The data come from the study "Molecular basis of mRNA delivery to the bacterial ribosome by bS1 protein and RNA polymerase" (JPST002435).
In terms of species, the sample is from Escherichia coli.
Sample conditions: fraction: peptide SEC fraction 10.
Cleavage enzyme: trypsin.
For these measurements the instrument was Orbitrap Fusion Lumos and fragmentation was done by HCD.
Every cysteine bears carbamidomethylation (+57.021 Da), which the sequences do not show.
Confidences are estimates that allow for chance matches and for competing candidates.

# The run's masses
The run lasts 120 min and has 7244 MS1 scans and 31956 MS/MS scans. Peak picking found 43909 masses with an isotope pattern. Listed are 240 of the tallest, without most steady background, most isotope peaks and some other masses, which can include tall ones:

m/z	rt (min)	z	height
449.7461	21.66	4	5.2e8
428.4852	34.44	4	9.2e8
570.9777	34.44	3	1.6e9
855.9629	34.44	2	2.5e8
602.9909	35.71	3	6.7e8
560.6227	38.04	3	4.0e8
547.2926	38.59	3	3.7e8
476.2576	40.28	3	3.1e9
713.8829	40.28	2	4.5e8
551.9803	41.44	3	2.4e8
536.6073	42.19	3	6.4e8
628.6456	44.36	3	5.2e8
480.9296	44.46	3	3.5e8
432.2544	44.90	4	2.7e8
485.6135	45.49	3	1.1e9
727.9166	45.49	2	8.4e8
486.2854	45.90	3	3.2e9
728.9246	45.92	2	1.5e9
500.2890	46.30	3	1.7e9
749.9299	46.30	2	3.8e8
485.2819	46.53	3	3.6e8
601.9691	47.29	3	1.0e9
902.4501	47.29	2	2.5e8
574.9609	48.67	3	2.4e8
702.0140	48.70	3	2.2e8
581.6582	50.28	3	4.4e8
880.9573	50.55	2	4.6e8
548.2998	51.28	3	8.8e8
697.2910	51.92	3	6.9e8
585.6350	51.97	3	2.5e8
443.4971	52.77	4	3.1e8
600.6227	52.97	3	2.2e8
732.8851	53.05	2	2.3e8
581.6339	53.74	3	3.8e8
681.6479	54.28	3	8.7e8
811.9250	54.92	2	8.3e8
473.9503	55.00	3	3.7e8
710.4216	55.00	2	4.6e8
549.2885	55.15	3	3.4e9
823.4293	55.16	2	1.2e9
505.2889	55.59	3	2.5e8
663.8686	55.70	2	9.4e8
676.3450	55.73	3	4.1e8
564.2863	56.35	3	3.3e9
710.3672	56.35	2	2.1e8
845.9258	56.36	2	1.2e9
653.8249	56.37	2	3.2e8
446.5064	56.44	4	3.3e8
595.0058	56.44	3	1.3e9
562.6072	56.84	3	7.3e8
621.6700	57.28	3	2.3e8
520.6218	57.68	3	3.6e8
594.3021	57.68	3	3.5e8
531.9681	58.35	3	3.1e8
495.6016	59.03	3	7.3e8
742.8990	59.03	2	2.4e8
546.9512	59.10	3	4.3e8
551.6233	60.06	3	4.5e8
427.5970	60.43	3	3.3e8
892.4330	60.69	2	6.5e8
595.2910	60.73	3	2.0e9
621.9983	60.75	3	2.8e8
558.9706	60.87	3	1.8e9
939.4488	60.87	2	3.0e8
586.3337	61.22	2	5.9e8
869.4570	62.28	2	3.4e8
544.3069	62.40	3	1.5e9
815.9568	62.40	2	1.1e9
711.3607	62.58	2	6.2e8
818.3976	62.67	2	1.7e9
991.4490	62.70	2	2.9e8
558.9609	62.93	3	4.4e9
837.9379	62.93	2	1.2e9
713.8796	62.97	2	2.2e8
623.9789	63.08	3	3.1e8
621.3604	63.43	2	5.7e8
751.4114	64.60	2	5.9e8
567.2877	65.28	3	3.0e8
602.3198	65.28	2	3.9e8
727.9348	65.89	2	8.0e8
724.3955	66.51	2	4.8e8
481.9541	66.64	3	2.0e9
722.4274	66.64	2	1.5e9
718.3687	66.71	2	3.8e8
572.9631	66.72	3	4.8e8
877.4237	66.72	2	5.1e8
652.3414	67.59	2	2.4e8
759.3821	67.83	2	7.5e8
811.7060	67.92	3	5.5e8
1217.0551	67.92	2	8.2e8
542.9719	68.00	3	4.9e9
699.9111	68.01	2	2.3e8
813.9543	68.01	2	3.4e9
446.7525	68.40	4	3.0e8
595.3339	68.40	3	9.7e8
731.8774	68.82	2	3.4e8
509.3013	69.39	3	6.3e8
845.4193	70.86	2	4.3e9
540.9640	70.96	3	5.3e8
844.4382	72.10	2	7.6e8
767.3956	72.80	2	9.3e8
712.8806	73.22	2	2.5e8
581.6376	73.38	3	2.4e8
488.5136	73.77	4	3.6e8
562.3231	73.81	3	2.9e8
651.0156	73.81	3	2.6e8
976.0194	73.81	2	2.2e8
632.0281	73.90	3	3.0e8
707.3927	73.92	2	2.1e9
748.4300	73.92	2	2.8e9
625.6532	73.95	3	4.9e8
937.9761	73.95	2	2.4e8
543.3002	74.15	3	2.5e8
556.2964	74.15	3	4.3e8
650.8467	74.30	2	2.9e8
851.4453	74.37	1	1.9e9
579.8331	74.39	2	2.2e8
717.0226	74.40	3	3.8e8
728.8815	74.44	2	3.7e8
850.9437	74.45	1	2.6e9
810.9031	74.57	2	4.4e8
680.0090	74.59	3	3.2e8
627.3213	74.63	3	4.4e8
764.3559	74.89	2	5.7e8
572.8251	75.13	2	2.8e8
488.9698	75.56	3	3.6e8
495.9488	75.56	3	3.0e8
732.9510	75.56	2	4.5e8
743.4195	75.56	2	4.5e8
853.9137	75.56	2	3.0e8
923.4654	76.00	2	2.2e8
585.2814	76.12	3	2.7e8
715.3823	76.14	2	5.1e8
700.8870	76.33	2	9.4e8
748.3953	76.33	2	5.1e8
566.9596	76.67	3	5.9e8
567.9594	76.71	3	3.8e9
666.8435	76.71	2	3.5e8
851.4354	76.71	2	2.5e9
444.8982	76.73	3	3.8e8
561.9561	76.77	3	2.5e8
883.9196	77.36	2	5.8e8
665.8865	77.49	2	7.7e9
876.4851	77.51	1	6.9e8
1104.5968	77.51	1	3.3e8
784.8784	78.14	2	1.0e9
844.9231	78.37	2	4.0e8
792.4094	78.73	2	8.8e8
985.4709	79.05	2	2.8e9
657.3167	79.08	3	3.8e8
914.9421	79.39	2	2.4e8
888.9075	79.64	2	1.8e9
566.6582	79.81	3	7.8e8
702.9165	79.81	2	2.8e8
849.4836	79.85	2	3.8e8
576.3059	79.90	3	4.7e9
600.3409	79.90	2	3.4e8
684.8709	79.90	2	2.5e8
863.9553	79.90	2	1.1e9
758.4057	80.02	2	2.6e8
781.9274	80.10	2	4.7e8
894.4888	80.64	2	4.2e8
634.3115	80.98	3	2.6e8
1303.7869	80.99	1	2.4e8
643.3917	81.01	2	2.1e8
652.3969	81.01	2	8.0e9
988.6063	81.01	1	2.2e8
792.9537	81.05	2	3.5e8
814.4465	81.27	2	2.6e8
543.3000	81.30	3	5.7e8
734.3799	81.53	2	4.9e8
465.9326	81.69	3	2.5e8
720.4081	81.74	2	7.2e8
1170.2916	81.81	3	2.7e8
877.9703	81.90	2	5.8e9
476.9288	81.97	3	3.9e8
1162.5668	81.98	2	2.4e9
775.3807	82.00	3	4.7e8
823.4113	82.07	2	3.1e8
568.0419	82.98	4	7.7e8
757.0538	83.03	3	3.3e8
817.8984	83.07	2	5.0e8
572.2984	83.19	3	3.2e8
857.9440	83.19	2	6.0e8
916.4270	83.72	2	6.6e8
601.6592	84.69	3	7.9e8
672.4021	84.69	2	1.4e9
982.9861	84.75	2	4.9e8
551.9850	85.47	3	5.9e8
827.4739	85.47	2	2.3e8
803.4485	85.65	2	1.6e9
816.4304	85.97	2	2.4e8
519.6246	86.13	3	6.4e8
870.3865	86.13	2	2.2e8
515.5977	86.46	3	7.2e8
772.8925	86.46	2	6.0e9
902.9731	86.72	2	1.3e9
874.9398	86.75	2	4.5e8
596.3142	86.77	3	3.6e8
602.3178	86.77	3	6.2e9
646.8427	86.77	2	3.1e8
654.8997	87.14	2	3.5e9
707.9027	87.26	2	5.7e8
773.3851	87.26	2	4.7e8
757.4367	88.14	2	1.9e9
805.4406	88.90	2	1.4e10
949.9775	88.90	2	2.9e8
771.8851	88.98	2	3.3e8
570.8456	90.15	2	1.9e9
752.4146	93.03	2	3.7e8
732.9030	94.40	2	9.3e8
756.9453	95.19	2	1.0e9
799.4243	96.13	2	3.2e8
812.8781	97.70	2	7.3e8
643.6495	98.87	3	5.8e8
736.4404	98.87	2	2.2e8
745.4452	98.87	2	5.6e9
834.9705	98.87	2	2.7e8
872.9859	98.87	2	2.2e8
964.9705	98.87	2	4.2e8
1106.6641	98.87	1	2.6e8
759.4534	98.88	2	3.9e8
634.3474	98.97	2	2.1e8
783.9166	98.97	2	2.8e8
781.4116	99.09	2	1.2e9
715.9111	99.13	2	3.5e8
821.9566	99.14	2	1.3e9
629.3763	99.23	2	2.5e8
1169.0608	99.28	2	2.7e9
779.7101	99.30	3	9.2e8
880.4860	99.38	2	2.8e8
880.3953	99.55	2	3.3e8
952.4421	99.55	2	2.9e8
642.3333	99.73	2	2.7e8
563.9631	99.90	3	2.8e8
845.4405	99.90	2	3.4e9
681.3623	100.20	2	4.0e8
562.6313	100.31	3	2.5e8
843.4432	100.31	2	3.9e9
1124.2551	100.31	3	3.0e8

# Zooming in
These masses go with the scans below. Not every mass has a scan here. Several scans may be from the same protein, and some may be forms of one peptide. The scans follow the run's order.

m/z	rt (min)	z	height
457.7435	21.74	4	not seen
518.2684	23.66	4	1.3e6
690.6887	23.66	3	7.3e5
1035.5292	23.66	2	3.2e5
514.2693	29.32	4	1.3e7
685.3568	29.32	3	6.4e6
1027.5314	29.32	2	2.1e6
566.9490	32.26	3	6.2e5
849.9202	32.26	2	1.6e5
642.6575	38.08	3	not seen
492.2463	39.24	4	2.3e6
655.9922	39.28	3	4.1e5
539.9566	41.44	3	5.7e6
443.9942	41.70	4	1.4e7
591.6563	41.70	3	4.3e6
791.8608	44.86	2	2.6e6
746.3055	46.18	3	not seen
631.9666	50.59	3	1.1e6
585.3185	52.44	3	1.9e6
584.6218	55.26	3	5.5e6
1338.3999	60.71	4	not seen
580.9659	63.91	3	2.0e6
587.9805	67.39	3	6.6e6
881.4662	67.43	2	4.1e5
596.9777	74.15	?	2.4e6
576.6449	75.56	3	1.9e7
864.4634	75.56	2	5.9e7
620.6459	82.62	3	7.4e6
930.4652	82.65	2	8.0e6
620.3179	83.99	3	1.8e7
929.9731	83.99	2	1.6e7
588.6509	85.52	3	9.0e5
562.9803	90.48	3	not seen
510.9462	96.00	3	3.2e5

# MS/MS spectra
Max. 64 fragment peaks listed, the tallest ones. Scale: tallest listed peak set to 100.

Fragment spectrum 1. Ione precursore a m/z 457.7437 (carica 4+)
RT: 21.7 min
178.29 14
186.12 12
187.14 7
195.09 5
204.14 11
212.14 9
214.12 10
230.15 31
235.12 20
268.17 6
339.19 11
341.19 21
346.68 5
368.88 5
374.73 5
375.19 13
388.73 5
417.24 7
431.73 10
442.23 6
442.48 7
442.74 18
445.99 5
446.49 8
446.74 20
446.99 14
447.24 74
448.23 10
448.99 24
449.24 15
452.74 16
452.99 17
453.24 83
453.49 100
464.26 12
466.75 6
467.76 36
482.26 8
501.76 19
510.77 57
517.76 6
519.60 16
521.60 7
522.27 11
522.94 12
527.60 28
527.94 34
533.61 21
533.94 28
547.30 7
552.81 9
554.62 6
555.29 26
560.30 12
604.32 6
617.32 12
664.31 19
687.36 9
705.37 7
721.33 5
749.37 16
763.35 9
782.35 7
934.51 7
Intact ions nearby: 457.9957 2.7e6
Assignments: none made
Rank 1: no reliable match

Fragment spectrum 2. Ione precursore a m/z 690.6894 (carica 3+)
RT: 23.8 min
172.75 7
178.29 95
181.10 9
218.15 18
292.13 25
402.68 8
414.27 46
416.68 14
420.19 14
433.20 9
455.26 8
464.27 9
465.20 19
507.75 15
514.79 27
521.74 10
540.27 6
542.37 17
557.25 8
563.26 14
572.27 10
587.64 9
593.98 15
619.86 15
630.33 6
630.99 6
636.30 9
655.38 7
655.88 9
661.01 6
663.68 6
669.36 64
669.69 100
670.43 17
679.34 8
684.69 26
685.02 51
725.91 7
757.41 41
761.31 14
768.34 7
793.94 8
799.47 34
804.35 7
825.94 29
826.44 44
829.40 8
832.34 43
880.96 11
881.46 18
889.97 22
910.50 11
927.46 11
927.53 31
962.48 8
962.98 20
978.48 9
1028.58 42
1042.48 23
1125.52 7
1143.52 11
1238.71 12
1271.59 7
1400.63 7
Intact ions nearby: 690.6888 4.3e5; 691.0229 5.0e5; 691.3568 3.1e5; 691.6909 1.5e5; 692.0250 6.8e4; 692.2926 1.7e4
Assignments: y2 218.15, b2 292.13, y4 414.27, b7²⁺ 416.68, b3 420.19, y8-H2O²⁺ 455.26, y8²⁺ 464.27, b8²⁺ 465.20, y9²⁺ 514.79, b9²⁺ 521.74, y5 542.37, b4 557.25, b10-H2O²⁺ 563.26, b10²⁺ 572.27, y11²⁺ 619.86, b11²⁺ 636.30, y12²⁺ 655.38, y12²⁺ iso1 655.88, precursor-CH4SO³⁺ 669.36, precursor-CH4SO³⁺ iso1 669.69, y6 670.43, precursor-H2O³⁺ 684.69, precursor-NH3³⁺ 685.02, y14²⁺ 757.41, b6 761.31, b7-CH4SO 768.34, y15-CH4SO²⁺ 793.94, y7 799.47, a7 804.35, y15²⁺ 825.94, y15²⁺ iso1 826.44, b7 832.34, y16-H2O²⁺ 880.96, y16-NH3²⁺ 881.46, y16²⁺ 889.97, y8-NH3 910.50, y8 927.53, b17²⁺ 962.48, b9-CH4SO 978.48, y9 1028.58, b9 1042.48, b10-H2O 1125.52, b10 1143.52, y11 1238.71, b11 1271.59, b12 1400.63
Rank 1: YQQHGM(+15.99)APLTQEQKPVAK 99%

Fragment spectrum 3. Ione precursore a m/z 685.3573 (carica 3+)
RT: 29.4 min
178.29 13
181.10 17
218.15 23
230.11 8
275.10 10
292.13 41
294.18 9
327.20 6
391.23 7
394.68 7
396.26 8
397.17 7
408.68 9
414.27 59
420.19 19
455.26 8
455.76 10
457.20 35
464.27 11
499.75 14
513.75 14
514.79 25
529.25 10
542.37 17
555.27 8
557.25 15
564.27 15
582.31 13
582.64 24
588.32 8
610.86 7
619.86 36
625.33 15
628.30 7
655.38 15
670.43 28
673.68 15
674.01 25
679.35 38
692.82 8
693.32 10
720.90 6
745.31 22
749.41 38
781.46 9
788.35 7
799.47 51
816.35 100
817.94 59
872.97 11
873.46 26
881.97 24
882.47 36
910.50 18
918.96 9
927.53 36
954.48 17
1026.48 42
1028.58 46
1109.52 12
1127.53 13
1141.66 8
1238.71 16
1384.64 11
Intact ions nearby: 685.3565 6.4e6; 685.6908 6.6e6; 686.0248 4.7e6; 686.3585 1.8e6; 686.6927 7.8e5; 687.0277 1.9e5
Relative to scan 2, this peptide measures about 16.00 Da lighter. Shared peaks include that scan's y7, y8, y8²⁺, y9, y9²⁺, y11, y11²⁺ and y12²⁺. Shifted by that mass, divided by the ion's charge: scan 2's b6 to 745.31, b7 to 816.35, b7²⁺ to 408.68, b8²⁺ to 457.20, b9 to 1026.48.
Assignments: y2 218.15, internal-TQ 230.11, b2-NH3 275.10, b2 292.13, y6-NH3²⁺ 327.20, y7-H2O²⁺ 391.23, y4-H2O 396.26, internal-HGMA 397.17, b7²⁺ 408.68, y4 414.27, b3 420.19, y8-H2O²⁺ 455.26, y8-NH3²⁺ 455.76, b8²⁺ 457.20, y8²⁺ 464.27, b9²⁺ 513.75, y9²⁺ 514.79, a4 529.25, y5 542.37, b10-H2O²⁺ 555.27, b4 557.25, b10²⁺ 564.27, y16³⁺ 588.32, y11-H2O²⁺ 610.86, y11²⁺ 619.86, b11²⁺ 628.30, y12²⁺ 655.38, y6 670.43, precursor-H2O³⁺ 679.35, b12²⁺ 692.82, b12²⁺ iso1 693.32, y13²⁺ 720.90, b6 745.31, y14²⁺ 749.41, y7-H2O 781.46, a7 788.35, y7 799.47, b7 816.35, y15²⁺ 817.94, y16-H2O²⁺ 872.97, y16-NH3²⁺ 873.46, y16²⁺ 881.97, y16²⁺ iso1 882.47, y8-NH3 910.50, b16²⁺ 918.96, y8 927.53, b17²⁺ 954.48, b9 1026.48, y9 1028.58, b10-H2O 1109.52, b10 1127.53, y10 1141.66, y11 1238.71, b12 1384.64
Rank 1: YQQHGMAPLTQEQKPVAK 99%

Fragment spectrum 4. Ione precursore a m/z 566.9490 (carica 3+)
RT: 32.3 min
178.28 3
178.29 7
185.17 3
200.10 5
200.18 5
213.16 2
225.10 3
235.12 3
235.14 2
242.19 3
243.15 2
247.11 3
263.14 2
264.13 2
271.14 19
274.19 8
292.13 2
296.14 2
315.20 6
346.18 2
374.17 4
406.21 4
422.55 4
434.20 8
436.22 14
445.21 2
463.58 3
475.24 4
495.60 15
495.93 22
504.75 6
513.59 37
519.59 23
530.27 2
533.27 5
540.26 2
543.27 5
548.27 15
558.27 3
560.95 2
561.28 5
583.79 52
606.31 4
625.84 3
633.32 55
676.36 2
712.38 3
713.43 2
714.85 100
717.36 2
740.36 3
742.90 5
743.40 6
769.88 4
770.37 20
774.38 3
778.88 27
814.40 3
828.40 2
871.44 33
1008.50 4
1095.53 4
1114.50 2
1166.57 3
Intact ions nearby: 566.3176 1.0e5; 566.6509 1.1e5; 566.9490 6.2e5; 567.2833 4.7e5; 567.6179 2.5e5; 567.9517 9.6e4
Assignments: internal-AQ 200.10, internal-SH 225.10, internal-HP 235.12, internal-YV-CO 235.14, a3 243.15, internal-YV 263.14, internal-QY-CO 264.13, b3 271.14, internal-QY 292.13, internal-ASH 296.14, y3 315.20, a4 406.21, b4 434.20, y8²⁺ 436.22, y4 475.24, y9²⁺ 504.75, y14³⁺ 519.59, b5 533.27, y15³⁺ 543.27, y10²⁺ 548.27, precursor-H2O³⁺ 560.95, precursor-NH3³⁺ 561.28, y11²⁺ 583.79, y12²⁺ 633.32, y13²⁺ 714.85, y6 717.36, y14-H2O²⁺ 769.88, y14-NH3²⁺ 770.37, y7 774.38, y14²⁺ 778.88, y15²⁺ 814.40, b8 828.40, y8 871.44, y9 1008.50, y10 1095.53, y11 1166.57
Rank 1: AAQYVASHPGE(+14.02)VCPAK 90%

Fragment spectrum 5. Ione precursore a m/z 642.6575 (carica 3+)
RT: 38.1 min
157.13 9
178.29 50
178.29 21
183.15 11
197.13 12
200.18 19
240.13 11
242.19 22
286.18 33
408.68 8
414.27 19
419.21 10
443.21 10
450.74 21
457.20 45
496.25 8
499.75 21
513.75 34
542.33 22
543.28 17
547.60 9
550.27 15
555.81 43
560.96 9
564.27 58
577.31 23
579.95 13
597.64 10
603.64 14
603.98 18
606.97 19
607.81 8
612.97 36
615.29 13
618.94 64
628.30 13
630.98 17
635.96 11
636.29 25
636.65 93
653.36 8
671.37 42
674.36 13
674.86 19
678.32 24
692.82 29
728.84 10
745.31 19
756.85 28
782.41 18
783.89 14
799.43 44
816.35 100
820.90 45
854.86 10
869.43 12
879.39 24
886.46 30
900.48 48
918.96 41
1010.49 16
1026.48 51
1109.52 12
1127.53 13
Against scan 3, the neutral mass is about 128.10 Da lighter. The peaks in common include that scan's b8²⁺, b9, b9²⁺, b10, b10²⁺, b11²⁺, b12²⁺ and b16²⁺. Shifted by that mass: that scan's y4 to 286.18 (y3 here), y5 to 414.27 (y4 here), y6 to 542.33 (y5 here), y7 to 671.37 (y6 here), y8 to 799.43 (y7 here).
Assignments: internal-PV 197.13, y3 286.18, b7²⁺ 408.68, y4 414.27, y8²⁺ 450.74, b8²⁺ 457.20, b9²⁺ 513.75, y5 542.33, y10²⁺ 555.81, b10²⁺ 564.27, b11²⁺ 628.30, precursor-H2O³⁺ 636.65, y6-H2O 653.36, y6 671.37, b12²⁺ 692.82, b6 745.31, b13²⁺ 756.85, y7-NH3 782.41, y7 799.43, b7 816.35, b14²⁺ 820.90, b15²⁺ 869.43, y8 900.48, b16²⁺ 918.96, b9 1026.48, b10-H2O 1109.52, b10 1127.53
Rank 1: YQQHGMAPLTQEQKPVA 99%

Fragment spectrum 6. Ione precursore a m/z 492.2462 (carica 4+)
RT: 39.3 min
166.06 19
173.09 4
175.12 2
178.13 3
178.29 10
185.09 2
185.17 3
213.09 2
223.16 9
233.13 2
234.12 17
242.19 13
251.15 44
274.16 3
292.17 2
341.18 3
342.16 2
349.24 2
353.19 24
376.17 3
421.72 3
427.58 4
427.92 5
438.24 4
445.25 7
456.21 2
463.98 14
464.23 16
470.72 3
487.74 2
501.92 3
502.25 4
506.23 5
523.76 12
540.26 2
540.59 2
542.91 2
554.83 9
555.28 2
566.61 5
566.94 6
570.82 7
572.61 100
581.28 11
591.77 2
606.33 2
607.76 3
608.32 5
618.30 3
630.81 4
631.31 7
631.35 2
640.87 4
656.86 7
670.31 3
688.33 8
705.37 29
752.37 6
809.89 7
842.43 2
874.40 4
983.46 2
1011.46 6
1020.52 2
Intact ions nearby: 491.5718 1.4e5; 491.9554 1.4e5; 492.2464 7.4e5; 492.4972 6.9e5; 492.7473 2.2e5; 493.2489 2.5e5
Assignments: y1 175.12, internal-PD-CO 185.09, internal-PD 213.09, a2 223.16, b2 251.15, internal-PDK 341.18, internal-GFH 342.16, y6²⁺ 353.19, y7²⁺ 421.72, y4 445.25, internal-PDKD 456.21, y16⁴⁺ 463.98, y16⁴⁺ iso1 464.23, precursor-H2O⁴⁺ 487.74, y13³⁺ 501.92, y13³⁺ iso1 502.25, y9²⁺ 523.76, y14³⁺ 540.26, y14³⁺ iso1 540.59, internal-PDKDV 555.28, y15³⁺ 572.61, y10²⁺ 581.28, y5 608.32, y16³⁺ 618.30, y11²⁺ 630.81, b11²⁺ 631.31, internal-PDKDVD 670.31, y12²⁺ 688.33, y6 705.37, y13²⁺ 752.37, y14²⁺ 809.89, y7 842.43
Rank 1: IHPDKDVDGFHPYNVGR 99%

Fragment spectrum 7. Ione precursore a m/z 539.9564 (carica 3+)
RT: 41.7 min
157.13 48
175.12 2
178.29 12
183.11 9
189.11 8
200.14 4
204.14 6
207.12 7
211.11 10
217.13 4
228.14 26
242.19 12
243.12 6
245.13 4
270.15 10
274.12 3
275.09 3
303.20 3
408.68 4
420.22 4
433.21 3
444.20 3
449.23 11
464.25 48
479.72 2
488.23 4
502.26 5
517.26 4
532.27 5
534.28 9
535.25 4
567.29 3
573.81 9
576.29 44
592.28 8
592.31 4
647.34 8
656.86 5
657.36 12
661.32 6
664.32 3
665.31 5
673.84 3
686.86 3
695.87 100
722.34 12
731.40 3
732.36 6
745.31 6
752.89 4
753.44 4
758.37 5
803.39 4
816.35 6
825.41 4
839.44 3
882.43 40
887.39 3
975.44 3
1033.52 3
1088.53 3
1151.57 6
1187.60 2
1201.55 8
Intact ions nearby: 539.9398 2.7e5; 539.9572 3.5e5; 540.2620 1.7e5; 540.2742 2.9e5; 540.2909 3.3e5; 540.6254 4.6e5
Assignments: a2 200.14, y2 204.14, b2-NH3 211.11, b2 228.14, y3 303.20, y8²⁺ 420.22, y13³⁺ 464.25, y14³⁺ 502.26, y10²⁺ 517.26, precursor-NH3³⁺ 534.28, y11²⁺ 573.81, y12²⁺ 647.34, y13-H2O²⁺ 686.86, y13²⁺ 695.87, y14²⁺ 752.89, y8 839.44, y10 1033.52
Rank 1: LNPFIGHHNGDIVGK 99%

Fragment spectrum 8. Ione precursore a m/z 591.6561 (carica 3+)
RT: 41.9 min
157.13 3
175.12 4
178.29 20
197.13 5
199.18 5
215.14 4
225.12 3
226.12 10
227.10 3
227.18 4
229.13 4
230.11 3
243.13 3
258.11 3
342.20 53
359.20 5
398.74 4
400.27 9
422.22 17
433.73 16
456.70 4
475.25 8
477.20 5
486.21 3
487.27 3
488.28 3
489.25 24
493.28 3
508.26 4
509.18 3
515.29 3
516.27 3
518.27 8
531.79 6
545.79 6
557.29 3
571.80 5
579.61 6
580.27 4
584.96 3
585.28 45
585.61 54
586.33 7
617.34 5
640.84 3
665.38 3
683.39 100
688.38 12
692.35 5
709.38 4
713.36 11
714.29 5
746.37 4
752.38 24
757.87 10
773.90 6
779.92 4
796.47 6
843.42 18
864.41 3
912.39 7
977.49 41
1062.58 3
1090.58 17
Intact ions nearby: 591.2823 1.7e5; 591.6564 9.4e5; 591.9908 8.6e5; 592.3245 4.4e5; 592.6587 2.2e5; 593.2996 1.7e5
Assignments: y1 175.12, a2 199.18, internal-LE-CO 215.14, internal-LE-H2O 225.12, internal-PQ 226.12, b2 227.18, internal-LE 243.13, y6²⁺ 342.20, y7²⁺ 398.74, y3 400.27, b8²⁺ 489.25, b4 493.28, y4 515.29, y13³⁺ 516.27, b9²⁺ 545.79, y5 586.33, y11²⁺ 640.84, y6-H2O 665.38, y6 683.39, y12²⁺ 709.38, b6 752.38, y13²⁺ 773.90, y7 796.47, b8 977.49, a9 1062.58, b9 1090.58
Rank 1: ILEHVCPQIPADKPR 99%

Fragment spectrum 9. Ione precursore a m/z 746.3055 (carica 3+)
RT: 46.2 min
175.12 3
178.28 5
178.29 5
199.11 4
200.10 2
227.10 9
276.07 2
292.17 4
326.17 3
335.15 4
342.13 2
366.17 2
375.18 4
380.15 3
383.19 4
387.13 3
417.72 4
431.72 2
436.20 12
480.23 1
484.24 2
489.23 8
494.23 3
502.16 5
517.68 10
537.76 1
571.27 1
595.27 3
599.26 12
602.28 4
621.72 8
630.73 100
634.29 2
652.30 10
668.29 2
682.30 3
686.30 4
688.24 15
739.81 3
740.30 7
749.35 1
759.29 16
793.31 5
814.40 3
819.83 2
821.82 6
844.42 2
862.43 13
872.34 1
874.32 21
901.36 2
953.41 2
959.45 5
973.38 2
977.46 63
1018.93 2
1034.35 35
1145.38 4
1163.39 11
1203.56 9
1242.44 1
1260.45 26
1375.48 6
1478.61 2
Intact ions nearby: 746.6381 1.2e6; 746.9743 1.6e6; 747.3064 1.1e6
Assignments: y1 175.12, internal-PE-CO 199.11, internal-PE 227.10, internal-CD 276.07, b2 292.17, internal-PLD 326.17, y2 335.15, internal-DPE 342.13, b7-H2O²⁺ 366.17, b7²⁺ 375.18, y5²⁺ 380.15, internal-GPLD 383.19, internal-PEC 387.13, b8²⁺ 431.72, y3 436.20, b9-H2O²⁺ 480.23, b9²⁺ 489.23, b4 494.23, internal-DPEC 502.16, y7²⁺ 517.68, b10²⁺ 537.76, b5 595.27, y4 599.26, b11²⁺ 602.28, y9-H2O²⁺ 621.72, y9²⁺ 630.73, b6-H2O 634.29, b6 652.30, b12²⁺ 682.30, y10²⁺ 688.24, b13²⁺ 739.81, precursor-H2O³⁺ 740.30, b7 749.35, y5 759.29, y12²⁺ 793.31, b14²⁺ 819.83, y13²⁺ 821.82, b8-H2O 844.42, b8 862.43, y14²⁺ 872.34, y6 874.32, b15²⁺ 901.36, b9-H2O 959.45, y16²⁺ 973.38, b9 977.46, y7 1034.35, y8-H2O 1145.38, y8 1163.39, b11 1203.56, y9-H2O 1242.44, y9 1260.45, y10 1375.48, b13 1478.61
Rank 1: YKSDTGPLDPECDCYTCR 99%

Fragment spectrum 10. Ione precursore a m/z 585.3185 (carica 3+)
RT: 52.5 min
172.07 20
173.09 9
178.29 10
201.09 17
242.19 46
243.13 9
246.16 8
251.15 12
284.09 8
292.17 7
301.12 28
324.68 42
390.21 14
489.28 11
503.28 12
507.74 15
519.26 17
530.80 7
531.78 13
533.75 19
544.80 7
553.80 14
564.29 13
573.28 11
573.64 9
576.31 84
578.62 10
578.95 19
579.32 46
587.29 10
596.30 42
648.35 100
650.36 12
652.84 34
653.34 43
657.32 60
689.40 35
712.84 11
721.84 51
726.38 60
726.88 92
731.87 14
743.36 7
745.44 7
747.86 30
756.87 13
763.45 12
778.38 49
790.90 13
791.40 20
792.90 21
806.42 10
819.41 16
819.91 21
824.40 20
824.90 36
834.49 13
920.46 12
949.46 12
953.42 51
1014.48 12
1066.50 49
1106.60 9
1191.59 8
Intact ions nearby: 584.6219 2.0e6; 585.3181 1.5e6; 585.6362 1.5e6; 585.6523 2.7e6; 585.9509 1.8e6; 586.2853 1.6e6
Assignments: b2 251.15, y5²⁺ 324.68, b10²⁺ 503.28, b11-H2O²⁺ 544.80, b11²⁺ 553.80, precursor-H2O³⁺ 579.32, y5 648.35, b6 650.36, b7-H2O 745.44, b7 763.45, y7 806.42, b8 834.49, y8 920.46, b11 1106.60
Rank 1: LHLAQSLANGTPYVNR 99%
Probable co-eluting peptide: AVVMDHDANIISVSQR, charge 3, m/z 585.63; its peaks: y3 390.21, y4 489.28, y5 576.31, y6 689.40, b9 953.42, b10 1066.50

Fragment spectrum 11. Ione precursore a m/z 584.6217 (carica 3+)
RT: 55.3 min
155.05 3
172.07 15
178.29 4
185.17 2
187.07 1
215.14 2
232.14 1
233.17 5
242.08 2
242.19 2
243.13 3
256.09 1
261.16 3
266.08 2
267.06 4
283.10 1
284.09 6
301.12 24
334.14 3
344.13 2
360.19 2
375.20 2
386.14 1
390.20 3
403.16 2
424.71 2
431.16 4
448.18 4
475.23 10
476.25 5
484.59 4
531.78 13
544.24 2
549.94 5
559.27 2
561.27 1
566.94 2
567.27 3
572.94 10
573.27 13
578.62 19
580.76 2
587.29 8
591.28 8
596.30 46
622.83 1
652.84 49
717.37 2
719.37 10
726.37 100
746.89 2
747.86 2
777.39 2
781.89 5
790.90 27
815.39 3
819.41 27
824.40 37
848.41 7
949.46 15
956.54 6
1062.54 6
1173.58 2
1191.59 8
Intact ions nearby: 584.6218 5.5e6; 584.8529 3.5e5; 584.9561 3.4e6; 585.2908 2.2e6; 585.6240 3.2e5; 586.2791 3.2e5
Assignments: b2-NH3 155.05, b2 172.07, internal-GE 187.07, internal-IT 215.14, y2 232.14, internal-FI-CO 233.17, internal-IE 243.13, internal-FI 261.16, b3-H2O 283.10, b3-NH3 284.09, b3 301.12, internal-GEF 334.14, y6²⁺ 360.19, y3 375.20, internal-EFI 390.20, y7²⁺ 424.71, b4-NH3 431.16, b4 448.18, y8²⁺ 475.23, y4 476.25, y12³⁺ 484.59, y9²⁺ 531.78, b5-NH3 544.24, b5 561.27, precursor-H2O³⁺ 578.62, y10-H2O²⁺ 587.29, y5 591.28, y10²⁺ 596.30, y11²⁺ 652.84, y12-H2O²⁺ 717.37, y6 719.37, y12²⁺ 726.37, y13-H2O²⁺ 781.89, y13²⁺ 790.90, y14²⁺ 819.41, y7 848.41, y8 949.46, y9 1062.54, y10-H2O 1173.58, y10 1191.59
Rank 1: NGEFIEITEKDTE(+14.02)GR 90%

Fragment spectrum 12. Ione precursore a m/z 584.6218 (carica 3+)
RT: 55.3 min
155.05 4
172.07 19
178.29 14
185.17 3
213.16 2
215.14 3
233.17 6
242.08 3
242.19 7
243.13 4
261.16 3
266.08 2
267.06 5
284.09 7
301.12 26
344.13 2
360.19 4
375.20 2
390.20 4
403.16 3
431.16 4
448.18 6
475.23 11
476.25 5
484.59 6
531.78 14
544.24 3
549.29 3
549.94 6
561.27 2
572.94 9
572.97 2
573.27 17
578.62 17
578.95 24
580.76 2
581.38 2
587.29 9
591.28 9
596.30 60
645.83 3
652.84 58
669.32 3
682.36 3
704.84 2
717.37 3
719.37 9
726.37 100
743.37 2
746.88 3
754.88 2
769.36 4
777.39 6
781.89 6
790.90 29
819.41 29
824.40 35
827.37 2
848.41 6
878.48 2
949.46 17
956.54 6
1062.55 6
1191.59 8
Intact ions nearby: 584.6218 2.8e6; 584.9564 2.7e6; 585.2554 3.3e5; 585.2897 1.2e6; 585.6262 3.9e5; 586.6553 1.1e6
The same precursor as scan 11 and at about the same time. Shared peaks include scan 11's y9²⁺, y10, y10²⁺, y11²⁺, y12²⁺, y12³⁺, y13²⁺ and y14²⁺.
Assignments: b2-NH3 155.05, b2 172.07, internal-IT 215.14, internal-FI-CO 233.17, internal-IE 243.13, internal-FI 261.16, b3-NH3 284.09, b3 301.12, y6²⁺ 360.19, y3 375.20, internal-EFI 390.20, b4-NH3 431.16, b4 448.18, y8²⁺ 475.23, y4 476.25, y12³⁺ 484.59, y9²⁺ 531.78, b5-NH3 544.24, b5 561.27, precursor-H2O³⁺ 578.62, precursor-NH3³⁺ 578.95, y10-H2O²⁺ 587.29, y5 591.28, y10²⁺ 596.30, y11²⁺ 652.84, y12-H2O²⁺ 717.37, y6 719.37, y12²⁺ 726.37, y13-H2O²⁺ 781.89, y13²⁺ 790.90, y14²⁺ 819.41, y7 848.41, y8 949.46, y9 1062.55, y10 1191.59
Rank 1: NGEFIEITEKDTE(+14.02)GR 85%

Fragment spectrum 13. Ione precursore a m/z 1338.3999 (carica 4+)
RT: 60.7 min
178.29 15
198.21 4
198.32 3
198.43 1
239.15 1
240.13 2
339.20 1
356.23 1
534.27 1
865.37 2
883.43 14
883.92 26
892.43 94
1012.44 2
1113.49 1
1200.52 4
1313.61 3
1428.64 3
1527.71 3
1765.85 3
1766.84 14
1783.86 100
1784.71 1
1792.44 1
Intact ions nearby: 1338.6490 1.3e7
Assignments: none made
Rank 1: unassigned

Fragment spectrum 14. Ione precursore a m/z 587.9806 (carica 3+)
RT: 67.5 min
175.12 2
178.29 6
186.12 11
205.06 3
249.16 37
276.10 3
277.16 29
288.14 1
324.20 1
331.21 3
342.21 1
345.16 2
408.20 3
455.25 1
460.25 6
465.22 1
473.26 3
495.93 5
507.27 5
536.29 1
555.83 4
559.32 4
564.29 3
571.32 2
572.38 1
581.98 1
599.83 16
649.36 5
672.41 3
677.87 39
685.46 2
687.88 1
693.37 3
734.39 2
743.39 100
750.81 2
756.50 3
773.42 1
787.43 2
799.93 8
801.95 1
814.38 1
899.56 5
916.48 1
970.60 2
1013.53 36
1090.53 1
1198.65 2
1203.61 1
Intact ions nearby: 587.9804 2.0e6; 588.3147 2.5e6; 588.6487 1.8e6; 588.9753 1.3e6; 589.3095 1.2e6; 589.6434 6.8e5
Assignments: y1 175.12, internal-GK 186.12, a2 249.16, b2 277.16, internal-MGV 288.14, y3 331.21, internal-GVGK 342.21, internal-MGVG 345.16, b3 408.20, y4 460.25, b4 465.22, y14³⁺ 495.93, y9²⁺ 507.27, a5 536.29, y5 559.32, b5 564.29, y10²⁺ 571.32, precursor-H2O³⁺ 581.98, y11²⁺ 599.83, y12²⁺ 649.36, y6 672.41, y13²⁺ 677.87, y14-H2O²⁺ 734.39, y14²⁺ 743.39, y7 787.43, y15²⁺ 799.93, y8 916.48, y9 1013.53, b10 1090.53, y11 1198.65, b11 1203.61
Rank 1: YLMGVGKPEDLVEGVR 99%

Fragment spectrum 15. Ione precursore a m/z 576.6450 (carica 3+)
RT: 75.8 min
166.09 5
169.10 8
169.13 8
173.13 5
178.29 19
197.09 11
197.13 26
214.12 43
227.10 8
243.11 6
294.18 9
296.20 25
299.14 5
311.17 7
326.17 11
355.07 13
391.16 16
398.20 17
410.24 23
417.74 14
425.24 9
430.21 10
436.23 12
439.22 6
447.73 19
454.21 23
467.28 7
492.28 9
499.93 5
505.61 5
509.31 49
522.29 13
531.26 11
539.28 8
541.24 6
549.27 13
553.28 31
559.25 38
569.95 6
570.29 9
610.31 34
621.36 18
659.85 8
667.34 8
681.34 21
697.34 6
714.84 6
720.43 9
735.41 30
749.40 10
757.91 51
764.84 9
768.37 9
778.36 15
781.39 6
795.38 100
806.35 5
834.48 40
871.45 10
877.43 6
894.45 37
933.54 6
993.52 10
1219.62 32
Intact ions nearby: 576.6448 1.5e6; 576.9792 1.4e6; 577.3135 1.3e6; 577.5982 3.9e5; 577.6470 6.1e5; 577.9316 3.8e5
Assignments: internal-PV-CO 169.13, b2-NH3 197.09, internal-PV 197.13, b2 214.12, internal-PE 227.10, internal-NQ 243.11, y2 294.18, internal-PVV 296.20, b3 311.17, internal-VPE 326.17, y6²⁺ 398.20, b4 410.24, internal-VVPE 425.24, y7-NH3²⁺ 439.22, y7²⁺ 447.73, y3 454.21, b5-NH3 492.28, y13³⁺ 505.61, b5 509.31, internal-PVVPE 522.29, internal-PEVVN 539.28, y4 553.28, y10²⁺ 610.31, internal-PVVPEV 621.36, y11²⁺ 659.85, internal-PEVVNQ 667.34, y5 681.34, b7 735.41, y13-NH3²⁺ 749.40, y13²⁺ 757.91, y6-NH3 778.36, y6 795.38, b8 834.48, y7-NH3 877.43, y7 894.45, b9 933.54, y8 993.52, y10 1219.62
Rank 1: VNPVVPEVVNQVCFK 99%

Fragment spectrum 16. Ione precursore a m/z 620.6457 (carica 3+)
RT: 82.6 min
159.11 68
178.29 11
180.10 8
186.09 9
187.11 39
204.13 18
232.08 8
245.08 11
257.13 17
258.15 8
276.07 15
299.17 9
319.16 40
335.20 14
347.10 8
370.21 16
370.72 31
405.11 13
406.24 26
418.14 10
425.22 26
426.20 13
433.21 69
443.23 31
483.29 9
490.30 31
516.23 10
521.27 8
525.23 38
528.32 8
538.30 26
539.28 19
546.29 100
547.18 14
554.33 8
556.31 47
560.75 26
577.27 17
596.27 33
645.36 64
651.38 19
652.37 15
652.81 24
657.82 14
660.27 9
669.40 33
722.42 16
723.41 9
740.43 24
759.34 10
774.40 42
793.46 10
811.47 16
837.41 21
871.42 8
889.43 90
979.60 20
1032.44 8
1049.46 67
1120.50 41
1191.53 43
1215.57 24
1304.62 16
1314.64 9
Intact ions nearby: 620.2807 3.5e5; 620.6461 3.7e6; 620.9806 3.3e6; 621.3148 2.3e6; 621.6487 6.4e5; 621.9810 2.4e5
Assignments: a2 159.11, internal-AN 186.09, b2 187.11, y2 204.13, internal-AC 232.08, internal-DE 245.08, internal-ANA 257.13, b3 258.15, internal-CD 276.07, internal-NAI 299.17, y3 319.16, internal-ACD 347.10, internal-ANAI 370.21, internal-CDE 405.11, internal-AACD 418.14, b5-H2O 425.22, b5-NH3 426.20, y4 433.21, b5 443.23, y9-H2O²⁺ 516.23, y9²⁺ 525.23, a6 528.32, b6-H2O 538.30, b6-NH3 539.28, y5 546.29, b6 556.31, y10²⁺ 560.75, y11²⁺ 596.27, y6 645.36, b7-H2O 651.38, b7-NH3 652.37, y12²⁺ 652.81, b7 669.40, b8-H2O 722.42, b8-NH3 723.41, b8 740.43, y7 774.40, b9-H2O 793.46, b9 811.47, y16²⁺ 837.41, y8-H2O 871.42, y8 889.43, y9-NH3 1032.44, y9 1049.46, y10 1120.50, y11 1191.53, b12 1215.57, y12 1304.62, b13 1314.64
Rank 1: SVANAIIAACDEVLNN(+0.98)GK 98%

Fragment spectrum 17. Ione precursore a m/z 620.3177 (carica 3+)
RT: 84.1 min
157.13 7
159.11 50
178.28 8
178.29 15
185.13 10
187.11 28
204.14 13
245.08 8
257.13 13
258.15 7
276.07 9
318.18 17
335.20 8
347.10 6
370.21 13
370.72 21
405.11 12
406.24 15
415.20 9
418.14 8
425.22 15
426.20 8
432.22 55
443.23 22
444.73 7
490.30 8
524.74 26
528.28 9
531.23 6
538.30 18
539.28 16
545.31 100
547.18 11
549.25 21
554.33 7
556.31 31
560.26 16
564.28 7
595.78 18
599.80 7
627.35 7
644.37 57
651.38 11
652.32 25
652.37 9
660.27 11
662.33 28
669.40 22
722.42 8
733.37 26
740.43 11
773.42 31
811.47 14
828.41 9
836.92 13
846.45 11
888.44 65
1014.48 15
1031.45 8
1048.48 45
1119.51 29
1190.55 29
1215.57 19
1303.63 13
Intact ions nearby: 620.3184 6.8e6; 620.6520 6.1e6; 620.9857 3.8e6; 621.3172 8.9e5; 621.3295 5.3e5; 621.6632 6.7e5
Compared with scan 16, the neutral mass is about 0.98 Da lighter. Recurring here: that scan's b3, b5, b6, b7, b8, b9, b12 and y2. Shifted by that mass: scan 16's y3 to 318.18, y4 to 432.22, y5 to 545.31, y6 to 644.37, y7 to 773.42.
Assignments: a2 159.11, b2 187.11, y2 204.14, internal-DE 245.08, internal-ANA 257.13, b3 258.15, internal-CD 276.07, y3 318.18, internal-ACD 347.10, internal-ANAI 370.21, internal-CDE 405.11, y4-NH3 415.20, internal-AACD 418.14, b5-H2O 425.22, b5-NH3 426.20, y4 432.22, b5 443.23, y8²⁺ 444.73, y9²⁺ 524.74, y5-NH3 528.28, b6-H2O 538.30, b6-NH3 539.28, y5 545.31, b6 556.31, y10²⁺ 560.26, y11²⁺ 595.78, y6-NH3 627.35, y6 644.37, b7-H2O 651.38, y12²⁺ 652.32, b7-NH3 652.37, b7 669.40, b8-H2O 722.42, b8 740.43, y7 773.42, b9 811.47, y16-NH3²⁺ 828.41, y16²⁺ 836.92, y8 888.44, y9-NH3 1031.45, y9 1048.48, y10 1119.51, y11 1190.55, b12 1215.57, y12 1303.63
Rank 1: SVANAIIAACDEVLNNGK 99%
Probable co-eluting peptide: ALTEANGDIELAIENMR, charge 3, m/z 620.65; its peaks: b2 185.13, y4 549.25, y5 662.33, y6 733.37, y7 846.45, b10 1014.48

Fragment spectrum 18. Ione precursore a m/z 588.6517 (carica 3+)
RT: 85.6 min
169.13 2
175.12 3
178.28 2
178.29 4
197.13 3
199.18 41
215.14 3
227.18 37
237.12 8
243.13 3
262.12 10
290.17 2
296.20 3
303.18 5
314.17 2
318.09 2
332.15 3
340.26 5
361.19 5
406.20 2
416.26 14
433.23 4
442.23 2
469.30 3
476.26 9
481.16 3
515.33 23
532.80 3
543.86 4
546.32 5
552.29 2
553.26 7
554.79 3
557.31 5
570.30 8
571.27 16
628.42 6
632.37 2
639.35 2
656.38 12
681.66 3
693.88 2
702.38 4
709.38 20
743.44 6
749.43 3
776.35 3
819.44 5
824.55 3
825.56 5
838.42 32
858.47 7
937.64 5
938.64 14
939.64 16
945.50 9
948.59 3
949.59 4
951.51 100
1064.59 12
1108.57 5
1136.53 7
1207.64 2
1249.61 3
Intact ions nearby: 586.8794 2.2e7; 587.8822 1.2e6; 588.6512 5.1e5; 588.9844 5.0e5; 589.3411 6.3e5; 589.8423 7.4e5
Assignments: y1 175.12, b2 262.12, internal-VPV 296.20, y2 303.18, internal-SDD 318.09, b3 361.19, y3 416.26, internal-YSDD 481.16, y4 515.33, y9²⁺ 554.79, b5 557.31, y5 628.42, b6-NH3 639.35, b6 656.38, y12-NH3²⁺ 693.88, y12²⁺ 702.38, y6 743.44, b7 819.44, y7 858.47, y8 945.50, y9 1108.57, b10 1136.53, y10 1207.64, b11 1249.61
Rank 1: FNVPVVYSDDIVLQR 99%

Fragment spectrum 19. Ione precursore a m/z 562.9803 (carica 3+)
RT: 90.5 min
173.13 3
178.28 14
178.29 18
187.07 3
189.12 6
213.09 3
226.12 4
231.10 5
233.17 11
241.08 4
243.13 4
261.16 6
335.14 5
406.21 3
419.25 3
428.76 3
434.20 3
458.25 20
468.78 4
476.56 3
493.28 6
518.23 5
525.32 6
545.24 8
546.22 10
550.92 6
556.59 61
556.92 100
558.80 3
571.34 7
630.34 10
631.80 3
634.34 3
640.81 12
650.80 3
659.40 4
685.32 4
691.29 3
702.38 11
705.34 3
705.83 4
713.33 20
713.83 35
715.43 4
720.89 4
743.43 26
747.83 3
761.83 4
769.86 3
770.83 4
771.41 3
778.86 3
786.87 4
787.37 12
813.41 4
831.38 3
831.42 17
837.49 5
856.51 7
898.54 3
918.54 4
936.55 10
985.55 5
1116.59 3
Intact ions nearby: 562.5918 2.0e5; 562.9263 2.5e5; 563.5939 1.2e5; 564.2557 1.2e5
Assignments: b8²⁺ 428.76, y3 458.25, b9²⁺ 493.28, b10²⁺ 558.80, y4 571.34, b6 630.34, y5 702.38, a7 715.43, b7 743.43, y6-H2O 813.41, y6 831.42, b8 856.51, b9 985.55, b10 1116.59
Rank 1: RLATMGLIEMIPWR 90%

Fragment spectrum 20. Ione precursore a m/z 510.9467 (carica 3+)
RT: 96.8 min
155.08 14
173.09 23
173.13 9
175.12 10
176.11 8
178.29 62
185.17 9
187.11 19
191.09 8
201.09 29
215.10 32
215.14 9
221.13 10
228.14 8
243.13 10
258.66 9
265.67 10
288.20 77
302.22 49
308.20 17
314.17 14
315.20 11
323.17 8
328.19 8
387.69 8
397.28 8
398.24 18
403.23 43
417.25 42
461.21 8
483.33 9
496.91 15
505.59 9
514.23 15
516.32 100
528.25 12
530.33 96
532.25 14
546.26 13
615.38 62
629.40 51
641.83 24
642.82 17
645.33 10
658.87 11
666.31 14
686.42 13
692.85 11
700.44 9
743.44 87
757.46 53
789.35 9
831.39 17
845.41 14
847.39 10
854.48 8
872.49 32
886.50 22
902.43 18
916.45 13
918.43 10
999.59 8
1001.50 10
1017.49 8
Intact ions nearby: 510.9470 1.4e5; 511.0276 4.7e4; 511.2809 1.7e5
Assignments: none made
Rank 1: no confident match

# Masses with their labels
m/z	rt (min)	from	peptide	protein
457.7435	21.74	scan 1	unknown	-
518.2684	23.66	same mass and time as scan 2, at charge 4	YQQHGM(+15.99)APLTQEQKPVAK	ftsZ
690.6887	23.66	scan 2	YQQHGM(+15.99)APLTQEQKPVAK	ftsZ
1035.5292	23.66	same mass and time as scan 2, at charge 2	YQQHGM(+15.99)APLTQEQKPVAK	ftsZ
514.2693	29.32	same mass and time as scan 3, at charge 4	YQQHGMAPLTQEQKPVAK	ftsZ
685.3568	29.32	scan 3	YQQHGMAPLTQEQKPVAK	ftsZ
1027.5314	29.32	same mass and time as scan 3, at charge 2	YQQHGMAPLTQEQKPVAK	ftsZ
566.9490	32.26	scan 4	AAQYVASHPGE(+14.02)VCPAK	ahpC
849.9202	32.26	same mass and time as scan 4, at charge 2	AAQYVASHPGE(+14.02)VCPAK	ahpC
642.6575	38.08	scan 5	YQQHGMAPLTQEQKPVA	ftsZ
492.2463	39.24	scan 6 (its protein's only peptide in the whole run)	IHPDKDVDGFHPYNVGR	folD (rests on one peptide)
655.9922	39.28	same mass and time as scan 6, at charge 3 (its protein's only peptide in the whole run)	IHPDKDVDGFHPYNVGR	folD (rests on one peptide)
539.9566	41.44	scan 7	LNPFIGHHNGDIVGK	aspA
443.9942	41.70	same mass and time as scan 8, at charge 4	ILEHVCPQIPADKPR	tgt
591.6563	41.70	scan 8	ILEHVCPQIPADKPR	tgt
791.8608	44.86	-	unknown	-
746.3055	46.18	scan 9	YKSDTGPLDPECDCYTCR	tgt
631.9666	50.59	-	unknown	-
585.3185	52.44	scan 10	LHLAQSLANGTPYVNR	hexR
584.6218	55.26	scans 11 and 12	NGEFIEITEKDTE(+14.02)GR	ahpC
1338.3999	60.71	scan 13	unknown	-
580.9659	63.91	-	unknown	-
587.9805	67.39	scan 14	YLMGVGKPEDLVEGVR	tgt
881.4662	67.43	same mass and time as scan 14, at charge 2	YLMGVGKPEDLVEGVR	tgt
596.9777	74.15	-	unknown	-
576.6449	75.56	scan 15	VNPVVPEVVNQVCFK	aspA
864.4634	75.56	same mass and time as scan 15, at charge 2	VNPVVPEVVNQVCFK	aspA
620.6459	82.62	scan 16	SVANAIIAACDEVLNN(+0.98)GK	aspA
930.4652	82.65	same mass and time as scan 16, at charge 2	SVANAIIAACDEVLNN(+0.98)GK	aspA
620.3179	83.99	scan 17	SVANAIIAACDEVLNNGK	aspA
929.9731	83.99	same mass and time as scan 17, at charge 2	SVANAIIAACDEVLNNGK	aspA
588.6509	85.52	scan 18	FNVPVVYSDDIVLQR	hexR
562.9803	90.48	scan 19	RLATMGLIEMIPWR	mntR
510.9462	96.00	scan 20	unknown	-

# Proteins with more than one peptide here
- Scans 2, 3 and 5: 2 peptides of Cell division protein FtsZ (ftsZ, P0A9A8). These scans cover residues 339-356 of its 383 residues.
- Scans 4, 11 and 12: 2 peptides of Alkyl hydroperoxide reductase C (ahpC, P0AE10). These scans cover residues 18-32 and 154-169 of its 187 residues.
- Scans 7, 15, 16 and 17: 3 peptides of Aspartate ammonia-lyase (aspA, Q8XDS0). These scans cover residues 71-88, 328-342 and 415-429 of its 478 residues.
- Scans 8, 9 and 14: 3 peptides of Queuine tRNA-ribosyltransferase (tgt, P0A849). These scans cover residues 227-257 and 291-308 of its 375 residues.
- Scans 10 and 18: 2 peptides of HTH-type transcriptional regulator HexR (hexR, P46118). These scans cover residues 68-83 and 153-167 of its 289 residues.